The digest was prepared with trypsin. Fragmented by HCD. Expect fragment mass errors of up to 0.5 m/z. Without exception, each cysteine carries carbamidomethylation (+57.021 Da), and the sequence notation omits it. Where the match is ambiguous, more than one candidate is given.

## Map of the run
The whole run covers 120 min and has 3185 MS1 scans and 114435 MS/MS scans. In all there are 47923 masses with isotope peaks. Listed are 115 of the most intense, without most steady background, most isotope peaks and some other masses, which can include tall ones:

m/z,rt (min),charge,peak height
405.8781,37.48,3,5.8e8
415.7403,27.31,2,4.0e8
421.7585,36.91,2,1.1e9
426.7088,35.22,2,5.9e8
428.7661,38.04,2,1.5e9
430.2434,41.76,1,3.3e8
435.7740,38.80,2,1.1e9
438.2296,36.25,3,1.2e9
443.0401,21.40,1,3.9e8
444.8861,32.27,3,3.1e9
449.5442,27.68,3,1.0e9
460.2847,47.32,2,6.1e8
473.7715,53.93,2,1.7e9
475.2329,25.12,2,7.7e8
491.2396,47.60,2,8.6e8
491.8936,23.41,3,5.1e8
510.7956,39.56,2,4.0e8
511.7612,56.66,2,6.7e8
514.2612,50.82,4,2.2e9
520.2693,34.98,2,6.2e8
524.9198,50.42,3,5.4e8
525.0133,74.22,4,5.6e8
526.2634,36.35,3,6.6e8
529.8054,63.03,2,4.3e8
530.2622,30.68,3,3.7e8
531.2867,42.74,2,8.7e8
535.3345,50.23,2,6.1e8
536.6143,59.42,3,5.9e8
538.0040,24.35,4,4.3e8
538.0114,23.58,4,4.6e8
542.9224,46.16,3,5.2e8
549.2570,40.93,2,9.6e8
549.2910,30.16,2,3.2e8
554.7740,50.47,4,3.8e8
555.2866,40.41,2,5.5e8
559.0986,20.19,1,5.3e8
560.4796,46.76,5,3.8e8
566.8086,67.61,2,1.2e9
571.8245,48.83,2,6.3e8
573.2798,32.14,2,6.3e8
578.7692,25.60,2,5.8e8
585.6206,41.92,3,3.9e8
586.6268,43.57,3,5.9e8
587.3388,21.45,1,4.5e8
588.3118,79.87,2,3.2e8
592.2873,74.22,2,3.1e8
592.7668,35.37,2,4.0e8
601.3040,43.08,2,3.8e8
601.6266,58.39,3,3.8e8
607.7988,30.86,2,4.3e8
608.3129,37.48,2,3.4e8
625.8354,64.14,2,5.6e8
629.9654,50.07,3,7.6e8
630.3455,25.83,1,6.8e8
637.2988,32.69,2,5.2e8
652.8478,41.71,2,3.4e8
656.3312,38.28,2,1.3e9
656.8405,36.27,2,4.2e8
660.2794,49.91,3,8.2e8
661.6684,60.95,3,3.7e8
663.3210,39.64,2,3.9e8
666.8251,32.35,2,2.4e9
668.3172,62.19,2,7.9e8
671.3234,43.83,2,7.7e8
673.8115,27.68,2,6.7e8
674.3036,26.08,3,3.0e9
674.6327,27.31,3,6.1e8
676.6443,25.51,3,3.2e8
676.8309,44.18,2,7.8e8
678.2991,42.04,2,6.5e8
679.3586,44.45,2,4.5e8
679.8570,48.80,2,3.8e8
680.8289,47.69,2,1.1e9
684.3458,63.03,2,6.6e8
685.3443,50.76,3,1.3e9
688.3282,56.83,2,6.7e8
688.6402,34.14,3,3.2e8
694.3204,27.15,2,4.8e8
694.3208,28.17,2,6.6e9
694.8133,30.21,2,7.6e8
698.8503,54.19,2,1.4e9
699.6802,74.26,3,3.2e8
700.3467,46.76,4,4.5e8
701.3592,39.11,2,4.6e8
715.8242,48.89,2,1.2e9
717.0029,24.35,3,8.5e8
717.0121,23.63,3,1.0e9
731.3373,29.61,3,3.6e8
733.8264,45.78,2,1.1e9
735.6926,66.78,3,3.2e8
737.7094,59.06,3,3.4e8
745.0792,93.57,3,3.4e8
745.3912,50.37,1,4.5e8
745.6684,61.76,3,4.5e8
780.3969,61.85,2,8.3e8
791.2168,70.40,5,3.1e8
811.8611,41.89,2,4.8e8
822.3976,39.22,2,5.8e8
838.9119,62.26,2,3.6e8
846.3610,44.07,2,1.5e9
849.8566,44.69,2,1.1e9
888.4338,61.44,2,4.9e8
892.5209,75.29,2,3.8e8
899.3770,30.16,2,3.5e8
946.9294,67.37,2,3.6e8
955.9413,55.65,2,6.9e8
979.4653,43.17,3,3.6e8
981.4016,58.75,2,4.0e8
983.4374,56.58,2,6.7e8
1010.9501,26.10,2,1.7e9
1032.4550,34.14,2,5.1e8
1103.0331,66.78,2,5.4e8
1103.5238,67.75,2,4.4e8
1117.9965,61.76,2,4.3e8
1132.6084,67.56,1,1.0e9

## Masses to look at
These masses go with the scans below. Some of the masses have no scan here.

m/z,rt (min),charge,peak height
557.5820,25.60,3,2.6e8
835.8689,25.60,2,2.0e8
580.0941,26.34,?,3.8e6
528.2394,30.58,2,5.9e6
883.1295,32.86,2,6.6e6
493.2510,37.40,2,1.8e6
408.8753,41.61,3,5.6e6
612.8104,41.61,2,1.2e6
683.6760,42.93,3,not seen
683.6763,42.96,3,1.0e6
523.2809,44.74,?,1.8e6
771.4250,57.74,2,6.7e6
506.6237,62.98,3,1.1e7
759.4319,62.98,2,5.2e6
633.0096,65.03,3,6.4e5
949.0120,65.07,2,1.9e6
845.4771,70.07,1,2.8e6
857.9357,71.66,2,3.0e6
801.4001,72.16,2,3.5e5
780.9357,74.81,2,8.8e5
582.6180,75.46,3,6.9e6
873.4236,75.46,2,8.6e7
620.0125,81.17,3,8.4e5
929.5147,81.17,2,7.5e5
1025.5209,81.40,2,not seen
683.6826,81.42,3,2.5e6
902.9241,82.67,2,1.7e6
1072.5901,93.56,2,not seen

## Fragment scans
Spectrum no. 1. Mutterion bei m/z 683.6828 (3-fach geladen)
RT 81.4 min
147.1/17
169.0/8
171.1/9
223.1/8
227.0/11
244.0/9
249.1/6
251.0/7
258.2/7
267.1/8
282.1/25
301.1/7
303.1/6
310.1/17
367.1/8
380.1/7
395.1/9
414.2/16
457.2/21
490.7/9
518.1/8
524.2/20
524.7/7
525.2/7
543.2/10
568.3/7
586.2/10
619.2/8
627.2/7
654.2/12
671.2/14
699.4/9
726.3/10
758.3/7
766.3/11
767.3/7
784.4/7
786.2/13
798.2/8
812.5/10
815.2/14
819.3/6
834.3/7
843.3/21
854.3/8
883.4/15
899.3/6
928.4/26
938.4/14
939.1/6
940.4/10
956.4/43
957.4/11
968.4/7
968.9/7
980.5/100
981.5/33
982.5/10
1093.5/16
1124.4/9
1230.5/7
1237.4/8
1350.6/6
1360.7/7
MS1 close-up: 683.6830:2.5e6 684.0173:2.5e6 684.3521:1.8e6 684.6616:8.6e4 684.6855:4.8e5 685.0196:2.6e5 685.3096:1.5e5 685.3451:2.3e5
Interpreted peaks:
147.1	y1
171.1	b2
258.2	a3
310.1	y2
414.2	b4
457.2	y3
490.7	y8++
543.2	b5
568.3	y4-H2O
586.2	y4
619.2	b11++
627.2	y15+++
699.4	y5
812.5	y6
819.3	b7
883.4	y7
938.4	b8-H2O
940.4	y15++
956.4	b8
957.4	b8 13C
968.9	y16++
980.5	y8
981.5	y8 13C
1093.5	y9
1237.4	b11
1350.6	b12
Top candidate: IGDQEFEHLPALLEFYK
How sure: 99%

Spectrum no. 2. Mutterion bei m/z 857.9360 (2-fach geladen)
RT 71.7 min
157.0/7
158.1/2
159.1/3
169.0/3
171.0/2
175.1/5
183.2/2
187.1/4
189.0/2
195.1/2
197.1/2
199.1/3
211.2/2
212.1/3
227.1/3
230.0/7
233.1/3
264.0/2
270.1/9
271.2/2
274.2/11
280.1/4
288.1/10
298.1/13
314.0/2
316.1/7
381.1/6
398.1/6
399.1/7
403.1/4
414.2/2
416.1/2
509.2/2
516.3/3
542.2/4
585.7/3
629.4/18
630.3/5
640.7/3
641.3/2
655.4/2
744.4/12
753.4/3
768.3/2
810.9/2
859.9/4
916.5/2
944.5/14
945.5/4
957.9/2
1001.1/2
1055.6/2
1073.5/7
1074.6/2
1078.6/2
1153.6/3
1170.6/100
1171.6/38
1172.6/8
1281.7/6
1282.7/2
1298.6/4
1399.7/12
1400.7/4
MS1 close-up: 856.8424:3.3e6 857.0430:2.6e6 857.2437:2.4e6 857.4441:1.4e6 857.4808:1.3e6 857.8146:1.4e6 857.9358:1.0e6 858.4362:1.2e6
Interpreted peaks:
157.0	y1-H2O
159.1	Imm-W
175.1	y1
274.2	y2
288.1	a2
298.1	b2-H2O
316.1	b2
399.1	b3-H2O
403.1	y3
516.3	y4
585.7	y10++
629.4	y5
630.3	y5 13C
744.4	y6
753.4	b6-H2O
944.5	y8
945.5	y8 13C
1055.6	y9-H2O
1073.5	y9
1074.6	y9 13C
1153.6	y10-NH3
1170.6	y10
1171.6	y10 13C
1281.7	y11-NH3
1282.7	y11-NH3 13C
1298.6	y11
1399.7	y12
1400.7	y12 13C
Top candidate: EWTQPESLDLLEVR
How sure: 99%

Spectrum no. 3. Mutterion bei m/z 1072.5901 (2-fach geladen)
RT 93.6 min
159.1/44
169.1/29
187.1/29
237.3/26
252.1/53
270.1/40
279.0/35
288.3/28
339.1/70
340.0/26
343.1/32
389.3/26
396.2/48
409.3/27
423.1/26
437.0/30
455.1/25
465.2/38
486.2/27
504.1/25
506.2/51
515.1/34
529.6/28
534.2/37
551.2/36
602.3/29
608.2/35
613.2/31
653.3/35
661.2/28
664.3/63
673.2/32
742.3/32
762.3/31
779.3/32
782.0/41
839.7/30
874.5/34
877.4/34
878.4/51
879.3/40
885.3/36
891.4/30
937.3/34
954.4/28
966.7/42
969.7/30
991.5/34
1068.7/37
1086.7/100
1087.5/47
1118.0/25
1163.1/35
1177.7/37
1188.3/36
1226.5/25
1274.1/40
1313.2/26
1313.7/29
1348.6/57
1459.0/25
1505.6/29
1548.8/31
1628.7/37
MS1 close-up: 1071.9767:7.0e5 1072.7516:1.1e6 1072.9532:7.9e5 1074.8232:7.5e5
Interpreted peaks:
169.1	b2
339.1	b4
396.2	b5
455.1	a6
465.2	b6-H2O
779.3	b9-NH3
839.7	y7
954.4	y8
1348.6	y12
1548.8	y14
Top candidate: [Gln->pyro-Glu]-QGGLGSISIPLLADLNHQISK
How sure: 90%

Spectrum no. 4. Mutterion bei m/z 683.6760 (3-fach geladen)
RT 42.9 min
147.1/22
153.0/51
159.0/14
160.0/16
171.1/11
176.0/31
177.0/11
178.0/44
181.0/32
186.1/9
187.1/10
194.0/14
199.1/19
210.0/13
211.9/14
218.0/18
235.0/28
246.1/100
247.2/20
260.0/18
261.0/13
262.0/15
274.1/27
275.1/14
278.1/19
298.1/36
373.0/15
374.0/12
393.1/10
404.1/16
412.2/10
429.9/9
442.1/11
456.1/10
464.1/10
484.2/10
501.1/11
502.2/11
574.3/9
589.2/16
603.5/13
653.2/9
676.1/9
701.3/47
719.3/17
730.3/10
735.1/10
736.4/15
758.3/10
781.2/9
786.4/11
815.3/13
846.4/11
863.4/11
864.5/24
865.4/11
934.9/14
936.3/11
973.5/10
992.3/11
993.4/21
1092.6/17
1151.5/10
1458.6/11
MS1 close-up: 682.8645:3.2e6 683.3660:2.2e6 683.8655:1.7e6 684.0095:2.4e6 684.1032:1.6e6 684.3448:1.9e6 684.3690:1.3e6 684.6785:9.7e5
Interpreted peaks:
147.1	y1
153.0	a1
159.0	Imm-W
181.0	b1
218.0	y2
260.0	b2-H2O
278.1	b2
404.1	y3
501.1	y9++
701.3	y6
719.3	b6
730.3	y13++
786.4	y14++
815.3	y7
934.9	y17++
1458.6	y13
Top candidate: [Carbamyl]-HPTVLQNTDGKNPEAWAK
How sure: 80%

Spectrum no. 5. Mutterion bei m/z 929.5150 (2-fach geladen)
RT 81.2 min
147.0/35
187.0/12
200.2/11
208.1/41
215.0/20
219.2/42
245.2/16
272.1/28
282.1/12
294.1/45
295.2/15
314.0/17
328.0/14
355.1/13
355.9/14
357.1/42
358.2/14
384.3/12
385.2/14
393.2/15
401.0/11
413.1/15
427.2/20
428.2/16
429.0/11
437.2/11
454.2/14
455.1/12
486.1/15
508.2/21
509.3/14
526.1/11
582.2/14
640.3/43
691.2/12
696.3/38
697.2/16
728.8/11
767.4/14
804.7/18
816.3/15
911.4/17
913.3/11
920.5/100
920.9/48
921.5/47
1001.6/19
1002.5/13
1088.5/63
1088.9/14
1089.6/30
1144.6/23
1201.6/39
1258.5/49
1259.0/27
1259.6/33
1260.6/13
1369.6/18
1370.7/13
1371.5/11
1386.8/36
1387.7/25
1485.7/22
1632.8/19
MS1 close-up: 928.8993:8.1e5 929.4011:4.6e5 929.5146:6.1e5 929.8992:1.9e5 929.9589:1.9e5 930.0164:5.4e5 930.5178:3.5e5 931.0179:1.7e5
Interpreted peaks:
208.1	b2-H2O
272.1	y2
355.1	b3-H2O
385.2	y3
454.2	b4-H2O
486.1	y4
582.2	b5-H2O or y5-NH3
640.3	b6-NH3
696.3	y6
697.2	y6 13C
767.4	y7
920.5	precursor-H2O++
1001.6	y9
1002.5	y9 13C
1088.5	y10
1201.6	y11
1258.5	y12
1369.6	y13-NH3
1370.7	y13-NH3 13C
1386.8	y13
1387.7	y13 13C
1485.7	y14
1632.8	y15
Top candidate: QPFVQGLSSFAPITLPR
How sure: 99%

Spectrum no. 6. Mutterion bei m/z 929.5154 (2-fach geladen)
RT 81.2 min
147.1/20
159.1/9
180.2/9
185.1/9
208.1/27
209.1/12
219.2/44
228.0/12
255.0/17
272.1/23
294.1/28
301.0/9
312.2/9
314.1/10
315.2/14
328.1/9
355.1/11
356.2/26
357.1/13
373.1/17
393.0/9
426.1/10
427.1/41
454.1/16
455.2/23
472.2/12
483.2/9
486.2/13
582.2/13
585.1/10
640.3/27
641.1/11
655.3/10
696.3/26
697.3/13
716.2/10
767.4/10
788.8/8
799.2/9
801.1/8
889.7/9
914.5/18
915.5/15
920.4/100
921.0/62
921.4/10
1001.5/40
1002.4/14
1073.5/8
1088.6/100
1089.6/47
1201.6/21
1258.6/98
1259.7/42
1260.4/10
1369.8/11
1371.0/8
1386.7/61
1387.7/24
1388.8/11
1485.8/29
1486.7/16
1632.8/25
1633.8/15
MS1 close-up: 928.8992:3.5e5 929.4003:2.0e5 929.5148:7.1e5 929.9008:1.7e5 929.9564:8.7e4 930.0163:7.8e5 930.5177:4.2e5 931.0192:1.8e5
The same precursor as scan 5 and at about the same time. Recurring here: that scan's y7, y9, y10, y11, y12, y13, y14 and y15.
Interpreted peaks:
208.1	b2-H2O
255.0	y2-NH3
272.1	y2
355.1	b3-H2O
356.2	b3-NH3
373.1	b3
454.1	b4-H2O
455.2	b4-NH3
472.2	b4
486.2	y4
582.2	b5-H2O
640.3	b6-NH3
641.1	b6-NH3 13C
696.3	y6
697.3	y6 13C
767.4	y7
914.5	y8
920.4	precursor-H2O++
1001.5	y9
1002.4	y9 13C
1073.5	b10-H2O
1088.6	y10
1089.6	y10 13C
1201.6	y11
1258.6	y12
1259.7	y12 13C
1386.7	y13
1387.7	y13 13C
1485.8	y14
1486.7	y14 13C
1632.8	y15
1633.8	y15 13C
Top candidate: QPFVQGLSSFAPITLPR
How sure: 99%

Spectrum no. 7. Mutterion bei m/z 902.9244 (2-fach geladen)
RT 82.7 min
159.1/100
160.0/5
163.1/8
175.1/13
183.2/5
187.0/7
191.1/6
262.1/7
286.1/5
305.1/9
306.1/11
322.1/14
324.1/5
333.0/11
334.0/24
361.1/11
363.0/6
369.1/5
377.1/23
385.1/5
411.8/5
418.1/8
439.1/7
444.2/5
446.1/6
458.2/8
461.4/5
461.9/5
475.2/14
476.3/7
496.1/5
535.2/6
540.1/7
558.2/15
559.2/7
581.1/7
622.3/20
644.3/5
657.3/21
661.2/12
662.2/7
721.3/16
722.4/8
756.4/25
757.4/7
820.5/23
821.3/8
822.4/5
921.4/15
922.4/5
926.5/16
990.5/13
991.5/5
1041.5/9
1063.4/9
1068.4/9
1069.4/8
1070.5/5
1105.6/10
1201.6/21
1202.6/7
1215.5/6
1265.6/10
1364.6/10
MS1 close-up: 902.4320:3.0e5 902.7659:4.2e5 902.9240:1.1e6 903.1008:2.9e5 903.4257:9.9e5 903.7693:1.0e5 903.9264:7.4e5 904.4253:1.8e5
Interpreted peaks:
159.1	Imm-W
163.1	a1
191.1	b1
361.1	y3
377.1	b2
475.2	y4
540.1	b3
622.3	y5
721.3	y6
722.4	y6 13C
820.5	y7
821.3	y7 13C
990.5	y9
991.5	y9 13C
1105.6	y10
1265.6	y11
Top candidate: [Carbamyl]-FWYCDGIVVM[Oxidation]NTLK
How sure: 90%

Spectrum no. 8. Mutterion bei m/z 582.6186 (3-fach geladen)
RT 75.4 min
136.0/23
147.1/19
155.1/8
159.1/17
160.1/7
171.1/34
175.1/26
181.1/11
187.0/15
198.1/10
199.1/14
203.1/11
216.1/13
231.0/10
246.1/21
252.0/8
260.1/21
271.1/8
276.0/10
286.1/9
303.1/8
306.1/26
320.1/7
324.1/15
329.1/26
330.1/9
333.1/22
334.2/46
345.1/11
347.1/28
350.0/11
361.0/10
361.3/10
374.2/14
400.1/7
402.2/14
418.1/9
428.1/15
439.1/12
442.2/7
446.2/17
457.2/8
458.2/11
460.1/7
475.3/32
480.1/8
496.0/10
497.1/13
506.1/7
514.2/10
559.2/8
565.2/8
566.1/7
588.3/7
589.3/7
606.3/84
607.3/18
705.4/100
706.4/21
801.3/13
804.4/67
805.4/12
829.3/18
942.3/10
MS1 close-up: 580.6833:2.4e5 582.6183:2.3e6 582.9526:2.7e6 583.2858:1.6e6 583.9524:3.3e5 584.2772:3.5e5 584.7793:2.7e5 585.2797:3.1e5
Interpreted peaks:
136.0	Imm-Y
147.1	y1
159.1	Imm-W
181.1	y3++
260.1	y2
306.1	a2
334.2	b2
361.3	y3
457.2	y4-H2O
458.2	y4-NH3
475.3	y4
497.1	b3
588.3	y5-H2O
589.3	y5-NH3
606.3	y5
607.3	y5 13C
705.4	y6
706.4	y6 13C
801.3	a6
804.4	y7
805.4	y7 13C
829.3	b6
942.3	b7
Top candidate: FWYCDGIVVMNTLK
How sure: 99%

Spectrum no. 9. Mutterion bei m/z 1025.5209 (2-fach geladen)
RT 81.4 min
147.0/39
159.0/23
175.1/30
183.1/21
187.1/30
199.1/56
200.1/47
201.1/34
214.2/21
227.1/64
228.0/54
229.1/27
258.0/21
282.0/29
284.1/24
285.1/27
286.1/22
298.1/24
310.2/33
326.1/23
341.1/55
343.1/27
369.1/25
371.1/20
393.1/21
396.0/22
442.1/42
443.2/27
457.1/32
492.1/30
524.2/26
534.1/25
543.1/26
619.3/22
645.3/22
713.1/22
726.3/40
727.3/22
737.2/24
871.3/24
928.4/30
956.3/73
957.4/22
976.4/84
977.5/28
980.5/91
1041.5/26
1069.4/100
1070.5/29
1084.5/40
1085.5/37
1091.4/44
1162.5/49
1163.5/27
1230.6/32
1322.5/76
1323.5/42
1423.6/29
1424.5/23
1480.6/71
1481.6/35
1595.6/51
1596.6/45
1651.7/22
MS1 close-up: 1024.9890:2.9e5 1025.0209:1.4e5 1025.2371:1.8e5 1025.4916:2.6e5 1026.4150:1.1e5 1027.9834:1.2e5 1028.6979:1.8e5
Interpreted peaks:
147.0	y1
258.0	a3
286.1	b3
310.2	y2
396.0	b4-H2O
457.1	y3
543.1	b5
619.3	b11++
928.4	a8
956.3	b8
957.4	b8 13C
980.5	y8
1041.5	a9
1069.4	b9
1070.5	b9 13C
1230.6	y10
Top candidate: IGDQEFEHLPALLEFYK with an M+1 precursor
How sure: 99%

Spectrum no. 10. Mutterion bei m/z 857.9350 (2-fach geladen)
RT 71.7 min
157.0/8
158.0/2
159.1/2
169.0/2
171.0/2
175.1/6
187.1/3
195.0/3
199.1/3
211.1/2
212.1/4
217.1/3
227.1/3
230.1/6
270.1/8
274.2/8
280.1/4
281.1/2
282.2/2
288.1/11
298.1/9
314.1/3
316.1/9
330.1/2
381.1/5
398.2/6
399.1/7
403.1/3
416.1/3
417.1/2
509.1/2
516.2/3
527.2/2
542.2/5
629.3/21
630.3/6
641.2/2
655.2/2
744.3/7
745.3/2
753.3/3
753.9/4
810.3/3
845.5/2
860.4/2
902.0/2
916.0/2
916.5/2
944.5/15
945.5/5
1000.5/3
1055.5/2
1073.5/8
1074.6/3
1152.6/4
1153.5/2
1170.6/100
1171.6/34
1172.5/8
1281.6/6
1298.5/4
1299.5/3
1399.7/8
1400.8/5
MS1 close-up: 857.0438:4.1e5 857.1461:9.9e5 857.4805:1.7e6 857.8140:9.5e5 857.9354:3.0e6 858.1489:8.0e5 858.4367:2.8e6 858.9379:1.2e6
Same precursor as scan 2 and at about the same time. Shared peaks include that scan's y4, y5, y6, y8, y9, y10, y11 and y12.
Interpreted peaks:
157.0	y1-H2O
159.1	Imm-W
175.1	y1
274.2	y2
288.1	a2
298.1	b2-H2O
316.1	b2
399.1	b3-H2O
403.1	y3
516.2	y4
527.2	b4-H2O
629.3	y5
630.3	y5 13C
744.3	y6
745.3	y6 13C
753.3	b6-H2O
944.5	y8
945.5	y8 13C
1055.5	y9-H2O
1073.5	y9
1074.6	y9 13C
1152.6	y10-H2O
1170.6	y10
1171.6	y10 13C
1281.6	y11-NH3
1298.5	y11
1299.5	y11 13C
1399.7	y12
1400.8	y12 13C
Top candidate: EWTQPESLDLLEVR
How sure: 99%

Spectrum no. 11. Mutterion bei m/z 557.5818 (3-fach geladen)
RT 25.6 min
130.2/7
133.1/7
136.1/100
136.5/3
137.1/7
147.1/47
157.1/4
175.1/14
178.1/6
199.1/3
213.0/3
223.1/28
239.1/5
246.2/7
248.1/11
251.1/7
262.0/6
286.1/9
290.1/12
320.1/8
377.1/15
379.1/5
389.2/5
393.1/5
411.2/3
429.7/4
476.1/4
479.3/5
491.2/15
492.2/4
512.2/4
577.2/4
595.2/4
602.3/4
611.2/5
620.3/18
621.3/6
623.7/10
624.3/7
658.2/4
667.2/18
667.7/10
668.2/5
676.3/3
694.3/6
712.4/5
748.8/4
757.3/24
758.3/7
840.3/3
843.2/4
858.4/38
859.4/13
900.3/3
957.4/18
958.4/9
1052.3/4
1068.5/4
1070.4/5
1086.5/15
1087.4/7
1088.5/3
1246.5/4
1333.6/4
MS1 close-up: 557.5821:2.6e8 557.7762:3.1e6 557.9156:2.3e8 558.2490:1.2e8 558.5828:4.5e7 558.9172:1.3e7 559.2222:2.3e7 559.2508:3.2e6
Interpreted peaks:
136.1	Imm-Y
147.1	y1
157.1	b2-H2O
175.1	b2
246.2	y2
379.1	y7++
429.7	y8++
479.3	y9++
491.2	y5
492.2	y5 13C
602.3	y6-H2O
620.3	y6
621.3	y6 13C
623.7	y11++
667.2	y12++
748.8	y13++
757.3	y7
758.3	y7 13C
858.4	y8
859.4	y8 13C
957.4	y9
958.4	y9 13C
1086.5	y10
1087.4	y10 13C
1246.5	y11
1333.6	y12
Top candidate: SSYSCEVTHEGSTVK
How sure: 99%

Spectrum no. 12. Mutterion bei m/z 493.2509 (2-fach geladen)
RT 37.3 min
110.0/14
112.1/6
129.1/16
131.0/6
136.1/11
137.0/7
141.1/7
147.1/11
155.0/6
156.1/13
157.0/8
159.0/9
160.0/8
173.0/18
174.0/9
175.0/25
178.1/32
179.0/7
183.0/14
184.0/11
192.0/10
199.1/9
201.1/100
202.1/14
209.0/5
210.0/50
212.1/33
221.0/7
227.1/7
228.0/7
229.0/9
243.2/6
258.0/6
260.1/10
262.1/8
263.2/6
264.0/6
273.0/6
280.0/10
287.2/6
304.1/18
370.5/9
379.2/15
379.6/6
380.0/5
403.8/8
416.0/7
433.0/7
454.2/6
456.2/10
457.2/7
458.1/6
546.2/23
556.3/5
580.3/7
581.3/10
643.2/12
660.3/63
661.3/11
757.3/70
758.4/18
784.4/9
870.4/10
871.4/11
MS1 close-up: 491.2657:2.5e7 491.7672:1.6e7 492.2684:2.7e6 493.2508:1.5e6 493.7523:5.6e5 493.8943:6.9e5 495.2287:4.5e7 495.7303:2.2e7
Interpreted peaks:
175.0	y1
201.1	a2
229.0	b2
304.1	y2
379.2	y6++
416.0	y3-NH3
433.0	y3
546.2	y4
643.2	y5-NH3
660.3	y5
661.3	y5 13C
757.3	y6
758.4	y6 13C
870.4	y7
Top candidate: DLPNIEER
How sure: 99%

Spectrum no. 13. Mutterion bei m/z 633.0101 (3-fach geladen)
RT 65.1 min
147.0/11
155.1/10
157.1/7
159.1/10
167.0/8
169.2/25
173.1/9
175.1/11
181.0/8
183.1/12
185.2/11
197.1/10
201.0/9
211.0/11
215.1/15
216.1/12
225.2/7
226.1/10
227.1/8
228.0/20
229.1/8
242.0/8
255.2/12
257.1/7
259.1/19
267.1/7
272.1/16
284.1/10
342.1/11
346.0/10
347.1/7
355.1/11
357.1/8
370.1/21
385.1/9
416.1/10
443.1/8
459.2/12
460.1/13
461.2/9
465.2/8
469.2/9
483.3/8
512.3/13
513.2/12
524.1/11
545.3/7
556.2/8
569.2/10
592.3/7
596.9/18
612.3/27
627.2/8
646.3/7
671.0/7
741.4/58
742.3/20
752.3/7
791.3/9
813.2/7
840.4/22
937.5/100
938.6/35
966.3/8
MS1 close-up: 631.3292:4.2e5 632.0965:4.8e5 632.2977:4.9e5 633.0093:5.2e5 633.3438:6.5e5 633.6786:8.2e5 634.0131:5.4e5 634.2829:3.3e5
Interpreted peaks:
157.1	y1-H2O
175.1	y1
228.0	b2
257.1	y4++
272.1	y2
385.1	y3
460.1	b4-H2O
469.2	y8++
513.2	y4
612.3	y5
741.4	y6
742.3	y6 13C
840.4	y7
937.5	y8
938.6	y8 13C
Top candidate: LNYSLPSGQPVEVQLPR
How sure: 99%

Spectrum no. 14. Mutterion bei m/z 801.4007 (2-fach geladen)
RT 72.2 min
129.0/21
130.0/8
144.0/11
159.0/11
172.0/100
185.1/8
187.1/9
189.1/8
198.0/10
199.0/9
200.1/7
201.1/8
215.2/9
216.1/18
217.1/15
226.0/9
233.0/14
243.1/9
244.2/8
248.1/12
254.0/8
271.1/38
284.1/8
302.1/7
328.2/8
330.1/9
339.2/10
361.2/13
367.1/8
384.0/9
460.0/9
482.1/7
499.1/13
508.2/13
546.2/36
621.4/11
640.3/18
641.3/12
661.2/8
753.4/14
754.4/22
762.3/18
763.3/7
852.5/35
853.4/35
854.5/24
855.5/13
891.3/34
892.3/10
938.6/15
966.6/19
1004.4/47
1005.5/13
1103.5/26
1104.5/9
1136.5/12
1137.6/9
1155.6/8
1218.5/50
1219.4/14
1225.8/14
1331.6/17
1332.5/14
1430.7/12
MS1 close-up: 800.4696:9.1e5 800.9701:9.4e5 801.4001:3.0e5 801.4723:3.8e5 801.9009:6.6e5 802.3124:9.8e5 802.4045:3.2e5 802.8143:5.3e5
Interpreted peaks:
144.0	a1
172.0	b1
243.1	a2
254.0	b2-NH3
271.1	b2
367.1	b3-NH3
384.0	b3
482.1	b4-NH3
499.1	b4
546.2	y4
661.2	y5
762.3	y6
763.3	y6 13C
891.3	y7
892.3	y7 13C
1004.4	y8
1005.5	y8 13C
1103.5	y9
1104.5	y9 13C
1218.5	y10
1219.4	y10 13C
1331.6	y11
1332.5	y11 13C
1430.7	y12
Top candidate: [Carbamyl]-QVIDVLETDSHFR
How sure: 85%

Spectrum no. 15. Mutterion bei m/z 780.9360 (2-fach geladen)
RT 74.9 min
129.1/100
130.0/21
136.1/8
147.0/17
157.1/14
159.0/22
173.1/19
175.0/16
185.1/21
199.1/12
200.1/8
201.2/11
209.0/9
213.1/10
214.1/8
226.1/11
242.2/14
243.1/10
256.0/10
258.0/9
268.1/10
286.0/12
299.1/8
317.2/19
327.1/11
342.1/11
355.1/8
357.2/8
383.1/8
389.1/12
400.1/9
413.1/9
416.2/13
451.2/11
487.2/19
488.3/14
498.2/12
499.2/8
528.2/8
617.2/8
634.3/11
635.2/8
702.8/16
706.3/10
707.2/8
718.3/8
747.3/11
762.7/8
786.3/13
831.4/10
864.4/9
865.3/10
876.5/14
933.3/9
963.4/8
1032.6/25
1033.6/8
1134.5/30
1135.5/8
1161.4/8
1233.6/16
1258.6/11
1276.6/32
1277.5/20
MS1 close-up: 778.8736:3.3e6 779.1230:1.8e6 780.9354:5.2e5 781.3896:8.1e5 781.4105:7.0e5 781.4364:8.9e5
Interpreted peaks:
129.1	a1
147.0	y1
157.1	b1
242.2	y2-H2O
268.1	b2-NH3
299.1	y3-H2O
317.2	y3
383.1	b3-NH3
400.1	b3
416.2	y4
487.2	y5
634.3	y6
702.8	y13++
747.3	y7
786.3	a7
876.5	y8
1032.6	y10
1033.6	y10 13C
1258.6	y12-H2O
1276.6	y12
1277.5	y12 13C
Top candidate: [Carbamyl]-LKDEGVELFAVGIK
How sure: 90%

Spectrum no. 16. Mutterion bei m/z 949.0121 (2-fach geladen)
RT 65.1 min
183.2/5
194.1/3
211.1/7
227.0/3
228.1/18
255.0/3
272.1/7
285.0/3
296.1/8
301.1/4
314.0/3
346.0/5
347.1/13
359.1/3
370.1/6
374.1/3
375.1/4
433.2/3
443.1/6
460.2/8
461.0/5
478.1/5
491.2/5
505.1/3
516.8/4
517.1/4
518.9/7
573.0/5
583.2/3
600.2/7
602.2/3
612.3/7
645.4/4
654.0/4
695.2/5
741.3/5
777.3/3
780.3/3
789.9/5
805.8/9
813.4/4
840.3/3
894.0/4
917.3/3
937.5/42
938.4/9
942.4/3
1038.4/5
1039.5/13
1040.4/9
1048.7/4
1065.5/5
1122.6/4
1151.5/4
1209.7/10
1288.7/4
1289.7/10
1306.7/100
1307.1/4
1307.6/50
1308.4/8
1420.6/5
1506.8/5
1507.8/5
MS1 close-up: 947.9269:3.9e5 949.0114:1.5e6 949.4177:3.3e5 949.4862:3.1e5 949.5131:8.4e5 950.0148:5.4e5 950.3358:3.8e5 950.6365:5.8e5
Same neutral mass as scan 13, at another charge and at about the same time. Recurring here: scan 13's b2, y2, y5, y6 and y8.
Interpreted peaks:
211.1	b2-NH3
228.1	b2
272.1	y2
374.1	b3-NH3
460.2	b4-H2O
478.1	b4
612.3	y5
654.0	y12++
741.3	y6
937.5	y8
938.4	y8 13C
942.4	b9-H2O
1039.5	b10-H2O
1065.5	y9
1122.6	y10
1209.7	y11
1288.7	y12-H2O
1289.7	y12-NH3
1306.7	y12
1506.8	y14
1507.8	y14 13C
Top candidate: LNYSLPSGQPVEVQLPR
How sure: 99%

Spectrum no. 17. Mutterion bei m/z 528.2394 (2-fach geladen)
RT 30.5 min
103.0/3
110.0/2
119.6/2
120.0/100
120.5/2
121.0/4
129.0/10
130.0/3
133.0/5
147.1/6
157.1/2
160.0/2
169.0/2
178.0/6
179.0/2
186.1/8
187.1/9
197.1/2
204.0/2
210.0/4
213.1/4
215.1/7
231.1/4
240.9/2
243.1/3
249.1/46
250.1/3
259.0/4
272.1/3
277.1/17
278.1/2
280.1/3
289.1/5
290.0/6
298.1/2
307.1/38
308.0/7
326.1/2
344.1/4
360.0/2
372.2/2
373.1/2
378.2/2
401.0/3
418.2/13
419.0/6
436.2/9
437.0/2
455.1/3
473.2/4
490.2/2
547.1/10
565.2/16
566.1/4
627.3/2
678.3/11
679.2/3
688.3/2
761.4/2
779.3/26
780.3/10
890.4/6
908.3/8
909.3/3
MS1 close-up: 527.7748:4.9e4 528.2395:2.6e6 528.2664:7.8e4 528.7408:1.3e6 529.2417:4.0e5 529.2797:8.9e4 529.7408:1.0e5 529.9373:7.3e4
Interpreted peaks:
129.0	y1-H2O
147.1	y1
249.1	a2
259.0	b2-H2O
277.1	b2
289.1	y2-H2O
290.0	y2-NH3
307.1	y2
378.2	b3
418.2	y3-H2O
436.2	y3
437.0	y3 13C
473.2	b4-H2O
547.1	y4-H2O
565.2	y4
566.1	y4 13C
678.3	y5
679.2	y5 13C
761.4	y6-H2O
779.3	y6
780.3	y6 13C
890.4	y7-H2O
908.3	y7
909.3	b7
Top candidate: FETLEECK
How sure: 99%

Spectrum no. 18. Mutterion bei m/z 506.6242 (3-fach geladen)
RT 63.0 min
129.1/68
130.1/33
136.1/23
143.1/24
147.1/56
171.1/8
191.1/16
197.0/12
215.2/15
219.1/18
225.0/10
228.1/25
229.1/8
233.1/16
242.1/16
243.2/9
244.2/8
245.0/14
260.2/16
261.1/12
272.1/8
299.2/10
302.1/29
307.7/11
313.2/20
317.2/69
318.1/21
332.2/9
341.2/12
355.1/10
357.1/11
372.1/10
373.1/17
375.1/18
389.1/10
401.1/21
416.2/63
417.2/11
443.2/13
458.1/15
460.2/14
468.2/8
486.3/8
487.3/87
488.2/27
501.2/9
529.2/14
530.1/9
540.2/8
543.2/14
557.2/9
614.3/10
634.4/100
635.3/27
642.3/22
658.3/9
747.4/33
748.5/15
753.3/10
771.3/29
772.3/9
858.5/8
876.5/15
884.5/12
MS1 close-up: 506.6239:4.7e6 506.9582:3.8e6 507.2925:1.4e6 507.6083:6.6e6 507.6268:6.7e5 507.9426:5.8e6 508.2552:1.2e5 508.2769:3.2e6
Compared with scan 15, this peptide measures about 43.01 Da lighter. Recurring here: scan 15's y1, y3, y4, y5, y6, y7 and y8. Shifted by that mass: scan 15's b3 to 357.1.
Interpreted peaks:
129.1	y1-H2O
147.1	y1
242.1	b2
260.2	y2
272.1	b5++
299.2	y3-H2O
317.2	y3
357.1	b3
416.2	y4
417.2	y4 13C
443.2	b8++
468.2	b4-H2O
486.3	b4
487.3	y5
543.2	b5
634.4	y6
635.3	y6 13C
642.3	b6
747.4	y7
748.5	y7 13C
753.3	b7-H2O
771.3	b7
772.3	b7 13C
858.5	y8-H2O
876.5	y8
884.5	b8
Top candidate: LKDEGVELFAVGIK
How sure: 99%

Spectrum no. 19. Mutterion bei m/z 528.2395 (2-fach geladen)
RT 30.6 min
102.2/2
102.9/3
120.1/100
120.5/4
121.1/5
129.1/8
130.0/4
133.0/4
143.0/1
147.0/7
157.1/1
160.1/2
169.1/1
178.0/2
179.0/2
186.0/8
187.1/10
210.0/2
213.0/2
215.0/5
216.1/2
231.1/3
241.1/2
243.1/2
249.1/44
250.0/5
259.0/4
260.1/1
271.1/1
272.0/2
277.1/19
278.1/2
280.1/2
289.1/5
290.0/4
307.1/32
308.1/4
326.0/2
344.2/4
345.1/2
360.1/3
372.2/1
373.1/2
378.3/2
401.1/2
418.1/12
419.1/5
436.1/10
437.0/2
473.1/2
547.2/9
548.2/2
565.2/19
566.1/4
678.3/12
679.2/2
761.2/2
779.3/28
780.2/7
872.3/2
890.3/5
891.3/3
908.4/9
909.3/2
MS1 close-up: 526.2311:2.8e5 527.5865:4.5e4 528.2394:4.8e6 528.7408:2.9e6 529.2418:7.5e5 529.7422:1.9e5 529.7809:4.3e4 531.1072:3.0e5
Same precursor as scan 17 and at about the same time. Shared peaks include scan 17's b7, y1, y2, y3, y4, y5, y6 and y7.
Interpreted peaks:
129.1	y1-H2O
147.0	y1
249.1	a2
259.0	b2-H2O
277.1	b2
289.1	y2-H2O
307.1	y2
360.1	b3-H2O
378.3	b3
418.1	y3-H2O
436.1	y3
437.0	y3 13C
473.1	b4-H2O
547.2	y4-H2O
565.2	y4
566.1	y4 13C
678.3	y5
679.2	y5 13C
779.3	y6
780.2	y6 13C
890.3	y7-H2O
908.4	y7
909.3	b7
Top candidate: FETLEECK
How sure: 99%

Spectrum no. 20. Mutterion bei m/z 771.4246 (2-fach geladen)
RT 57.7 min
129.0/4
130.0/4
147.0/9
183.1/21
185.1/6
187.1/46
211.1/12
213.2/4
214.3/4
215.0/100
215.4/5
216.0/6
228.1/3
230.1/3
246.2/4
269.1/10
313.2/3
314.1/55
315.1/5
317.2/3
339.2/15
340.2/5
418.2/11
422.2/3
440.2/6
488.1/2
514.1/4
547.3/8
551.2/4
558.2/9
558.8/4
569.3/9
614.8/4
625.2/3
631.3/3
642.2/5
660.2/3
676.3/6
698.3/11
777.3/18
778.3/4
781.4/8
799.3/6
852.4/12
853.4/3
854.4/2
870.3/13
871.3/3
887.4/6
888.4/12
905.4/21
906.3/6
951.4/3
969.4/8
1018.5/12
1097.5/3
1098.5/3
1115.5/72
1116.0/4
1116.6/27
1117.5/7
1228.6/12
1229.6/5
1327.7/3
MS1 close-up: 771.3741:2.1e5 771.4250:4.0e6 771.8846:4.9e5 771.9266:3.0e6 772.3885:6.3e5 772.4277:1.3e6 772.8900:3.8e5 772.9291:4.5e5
Interpreted peaks:
129.0	y1-H2O
130.0	y1-NH3
147.0	y1
187.1	a2
215.0	b2
228.1	y2-H2O
246.2	y2
314.1	b3
317.2	y3
418.2	y4
547.3	y5
558.2	y10++
614.8	y11++
676.3	y6
777.3	y7
778.3	y7 13C
887.4	y8-H2O
888.4	y8-NH3
905.4	y8
906.3	y8 13C
1018.5	y9
1097.5	y10-H2O
1115.5	y10
1228.6	y11
1229.6	y11 13C
1327.7	y12
Top candidate: DVVLPIQTEETAVK
How sure: 99%

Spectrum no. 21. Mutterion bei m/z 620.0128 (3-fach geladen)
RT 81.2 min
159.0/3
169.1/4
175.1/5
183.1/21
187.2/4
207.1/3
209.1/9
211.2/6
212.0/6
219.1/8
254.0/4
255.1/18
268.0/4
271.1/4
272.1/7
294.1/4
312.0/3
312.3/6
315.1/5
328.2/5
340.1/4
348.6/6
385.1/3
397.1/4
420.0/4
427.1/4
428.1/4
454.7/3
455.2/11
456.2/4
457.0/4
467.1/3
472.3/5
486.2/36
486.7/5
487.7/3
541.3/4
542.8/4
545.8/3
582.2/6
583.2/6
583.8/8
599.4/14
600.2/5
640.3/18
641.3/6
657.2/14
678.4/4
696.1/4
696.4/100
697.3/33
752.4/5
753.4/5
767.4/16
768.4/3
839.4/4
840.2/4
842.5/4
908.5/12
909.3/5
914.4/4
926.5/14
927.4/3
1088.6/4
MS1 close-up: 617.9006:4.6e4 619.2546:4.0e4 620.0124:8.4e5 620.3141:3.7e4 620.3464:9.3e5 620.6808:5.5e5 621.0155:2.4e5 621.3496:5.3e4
Same neutral mass as scan 6, in a different charge state and at about the same time. The peaks in common include scan 6's b4, y2, y4, y6, y7, y8 and y10.
Interpreted peaks:
175.1	y1
209.1	b2-NH3
255.1	y2-NH3
272.1	y2
348.6	y6++
385.1	y3
455.2	b4-NH3
456.2	b4-NH3 13C
472.3	b4
486.2	y4
583.2	b5-NH3
599.4	y5
640.3	b6-NH3
641.3	b6-NH3 13C
657.2	b6
696.4	y6
697.3	y6 13C
752.4	b7-H2O
767.4	y7
768.4	y7 13C
839.4	b8-H2O
842.5	b16++
914.4	y8
926.5	b9-H2O
1088.6	y10
Top candidate: QPFVQGLSSFAPITLPR
How sure: 99%

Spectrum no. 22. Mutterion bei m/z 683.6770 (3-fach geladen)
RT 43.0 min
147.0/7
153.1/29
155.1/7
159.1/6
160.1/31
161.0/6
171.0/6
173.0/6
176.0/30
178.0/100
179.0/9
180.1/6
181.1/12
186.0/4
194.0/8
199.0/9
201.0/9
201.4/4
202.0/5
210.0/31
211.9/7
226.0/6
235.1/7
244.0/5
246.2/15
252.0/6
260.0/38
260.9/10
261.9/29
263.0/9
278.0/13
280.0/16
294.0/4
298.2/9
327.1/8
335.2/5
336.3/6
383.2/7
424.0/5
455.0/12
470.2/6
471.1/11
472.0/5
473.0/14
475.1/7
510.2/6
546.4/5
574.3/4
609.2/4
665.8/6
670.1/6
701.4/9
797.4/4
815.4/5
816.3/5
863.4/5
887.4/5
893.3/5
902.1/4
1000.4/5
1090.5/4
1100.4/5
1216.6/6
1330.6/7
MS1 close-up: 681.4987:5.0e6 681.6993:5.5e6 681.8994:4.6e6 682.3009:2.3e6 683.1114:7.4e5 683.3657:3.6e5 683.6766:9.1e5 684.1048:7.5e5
Interpreted peaks:
147.0	y1
153.1	a1
159.1	Imm-W
181.1	b1
201.0	y2-NH3
260.0	b2-H2O
278.0	b2
475.1	y4
701.4	y6
797.4	y7-H2O
1000.4	y9
Top candidate: [Carbamyl]-HPTVLQNTDGKNPEAWAK
How sure: 85%

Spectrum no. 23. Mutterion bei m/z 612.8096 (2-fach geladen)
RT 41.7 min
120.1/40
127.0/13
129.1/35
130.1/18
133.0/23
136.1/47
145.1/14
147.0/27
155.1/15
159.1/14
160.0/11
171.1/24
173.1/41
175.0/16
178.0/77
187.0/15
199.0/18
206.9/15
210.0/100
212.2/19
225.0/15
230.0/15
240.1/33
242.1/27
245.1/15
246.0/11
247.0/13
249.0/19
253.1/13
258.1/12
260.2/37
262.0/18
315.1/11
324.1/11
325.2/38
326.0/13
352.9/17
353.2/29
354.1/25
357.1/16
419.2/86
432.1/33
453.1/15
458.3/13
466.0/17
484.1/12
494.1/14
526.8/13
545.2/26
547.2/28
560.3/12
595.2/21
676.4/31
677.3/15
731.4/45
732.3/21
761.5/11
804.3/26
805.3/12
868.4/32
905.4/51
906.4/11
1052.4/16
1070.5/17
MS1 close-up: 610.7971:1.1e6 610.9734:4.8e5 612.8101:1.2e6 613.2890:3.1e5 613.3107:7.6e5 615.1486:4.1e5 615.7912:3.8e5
Interpreted peaks:
127.0	a2
155.1	b2
159.1	Imm-W
175.0	y1
242.1	b3
245.1	y2-NH3
357.1	b4
432.1	y4
494.1	b5
545.2	y5
731.4	y6
732.3	y6 13C
868.4	y7
1070.5	y9
Top candidate: GPSDHWIGLSR
How sure: 99%

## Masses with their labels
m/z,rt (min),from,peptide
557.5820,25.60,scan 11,SSYSCEVTHEGSTVK
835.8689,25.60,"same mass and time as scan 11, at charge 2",SSYSCEVTHEGSTVK
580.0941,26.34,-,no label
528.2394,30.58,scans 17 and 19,FETLEECK
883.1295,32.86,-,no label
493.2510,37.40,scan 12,DLPNIEER
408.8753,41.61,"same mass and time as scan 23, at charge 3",GPSDHWIGLSR
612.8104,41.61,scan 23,GPSDHWIGLSR
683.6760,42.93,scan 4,[Carbamyl]-HPTVLQNTDGKNPEAWAK (uncertain)
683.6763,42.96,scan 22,[Carbamyl]-HPTVLQNTDGKNPEAWAK
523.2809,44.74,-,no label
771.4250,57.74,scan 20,DVVLPIQTEETAVK
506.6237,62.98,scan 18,LKDEGVELFAVGIK
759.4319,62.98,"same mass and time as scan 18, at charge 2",LKDEGVELFAVGIK
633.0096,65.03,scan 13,LNYSLPSGQPVEVQLPR
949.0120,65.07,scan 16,LNYSLPSGQPVEVQLPR
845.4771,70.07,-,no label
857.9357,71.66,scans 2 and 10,EWTQPESLDLLEVR
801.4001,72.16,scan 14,[Carbamyl]-QVIDVLETDSHFR
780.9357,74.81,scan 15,[Carbamyl]-LKDEGVELFAVGIK
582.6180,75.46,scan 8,FWYCDGIVVMNTLK
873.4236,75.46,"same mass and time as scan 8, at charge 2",FWYCDGIVVMNTLK
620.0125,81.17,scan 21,QPFVQGLSSFAPITLPR
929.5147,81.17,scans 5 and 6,QPFVQGLSSFAPITLPR
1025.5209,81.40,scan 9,IGDQEFEHLPALLEFYK with an M+1 precursor
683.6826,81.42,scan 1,IGDQEFEHLPALLEFYK
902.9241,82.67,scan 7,[Carbamyl]-FWYCDGIVVM[Oxidation]NTLK
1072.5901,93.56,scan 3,[Gln->pyro-Glu]-QGGLGSISIPLLADLNHQISK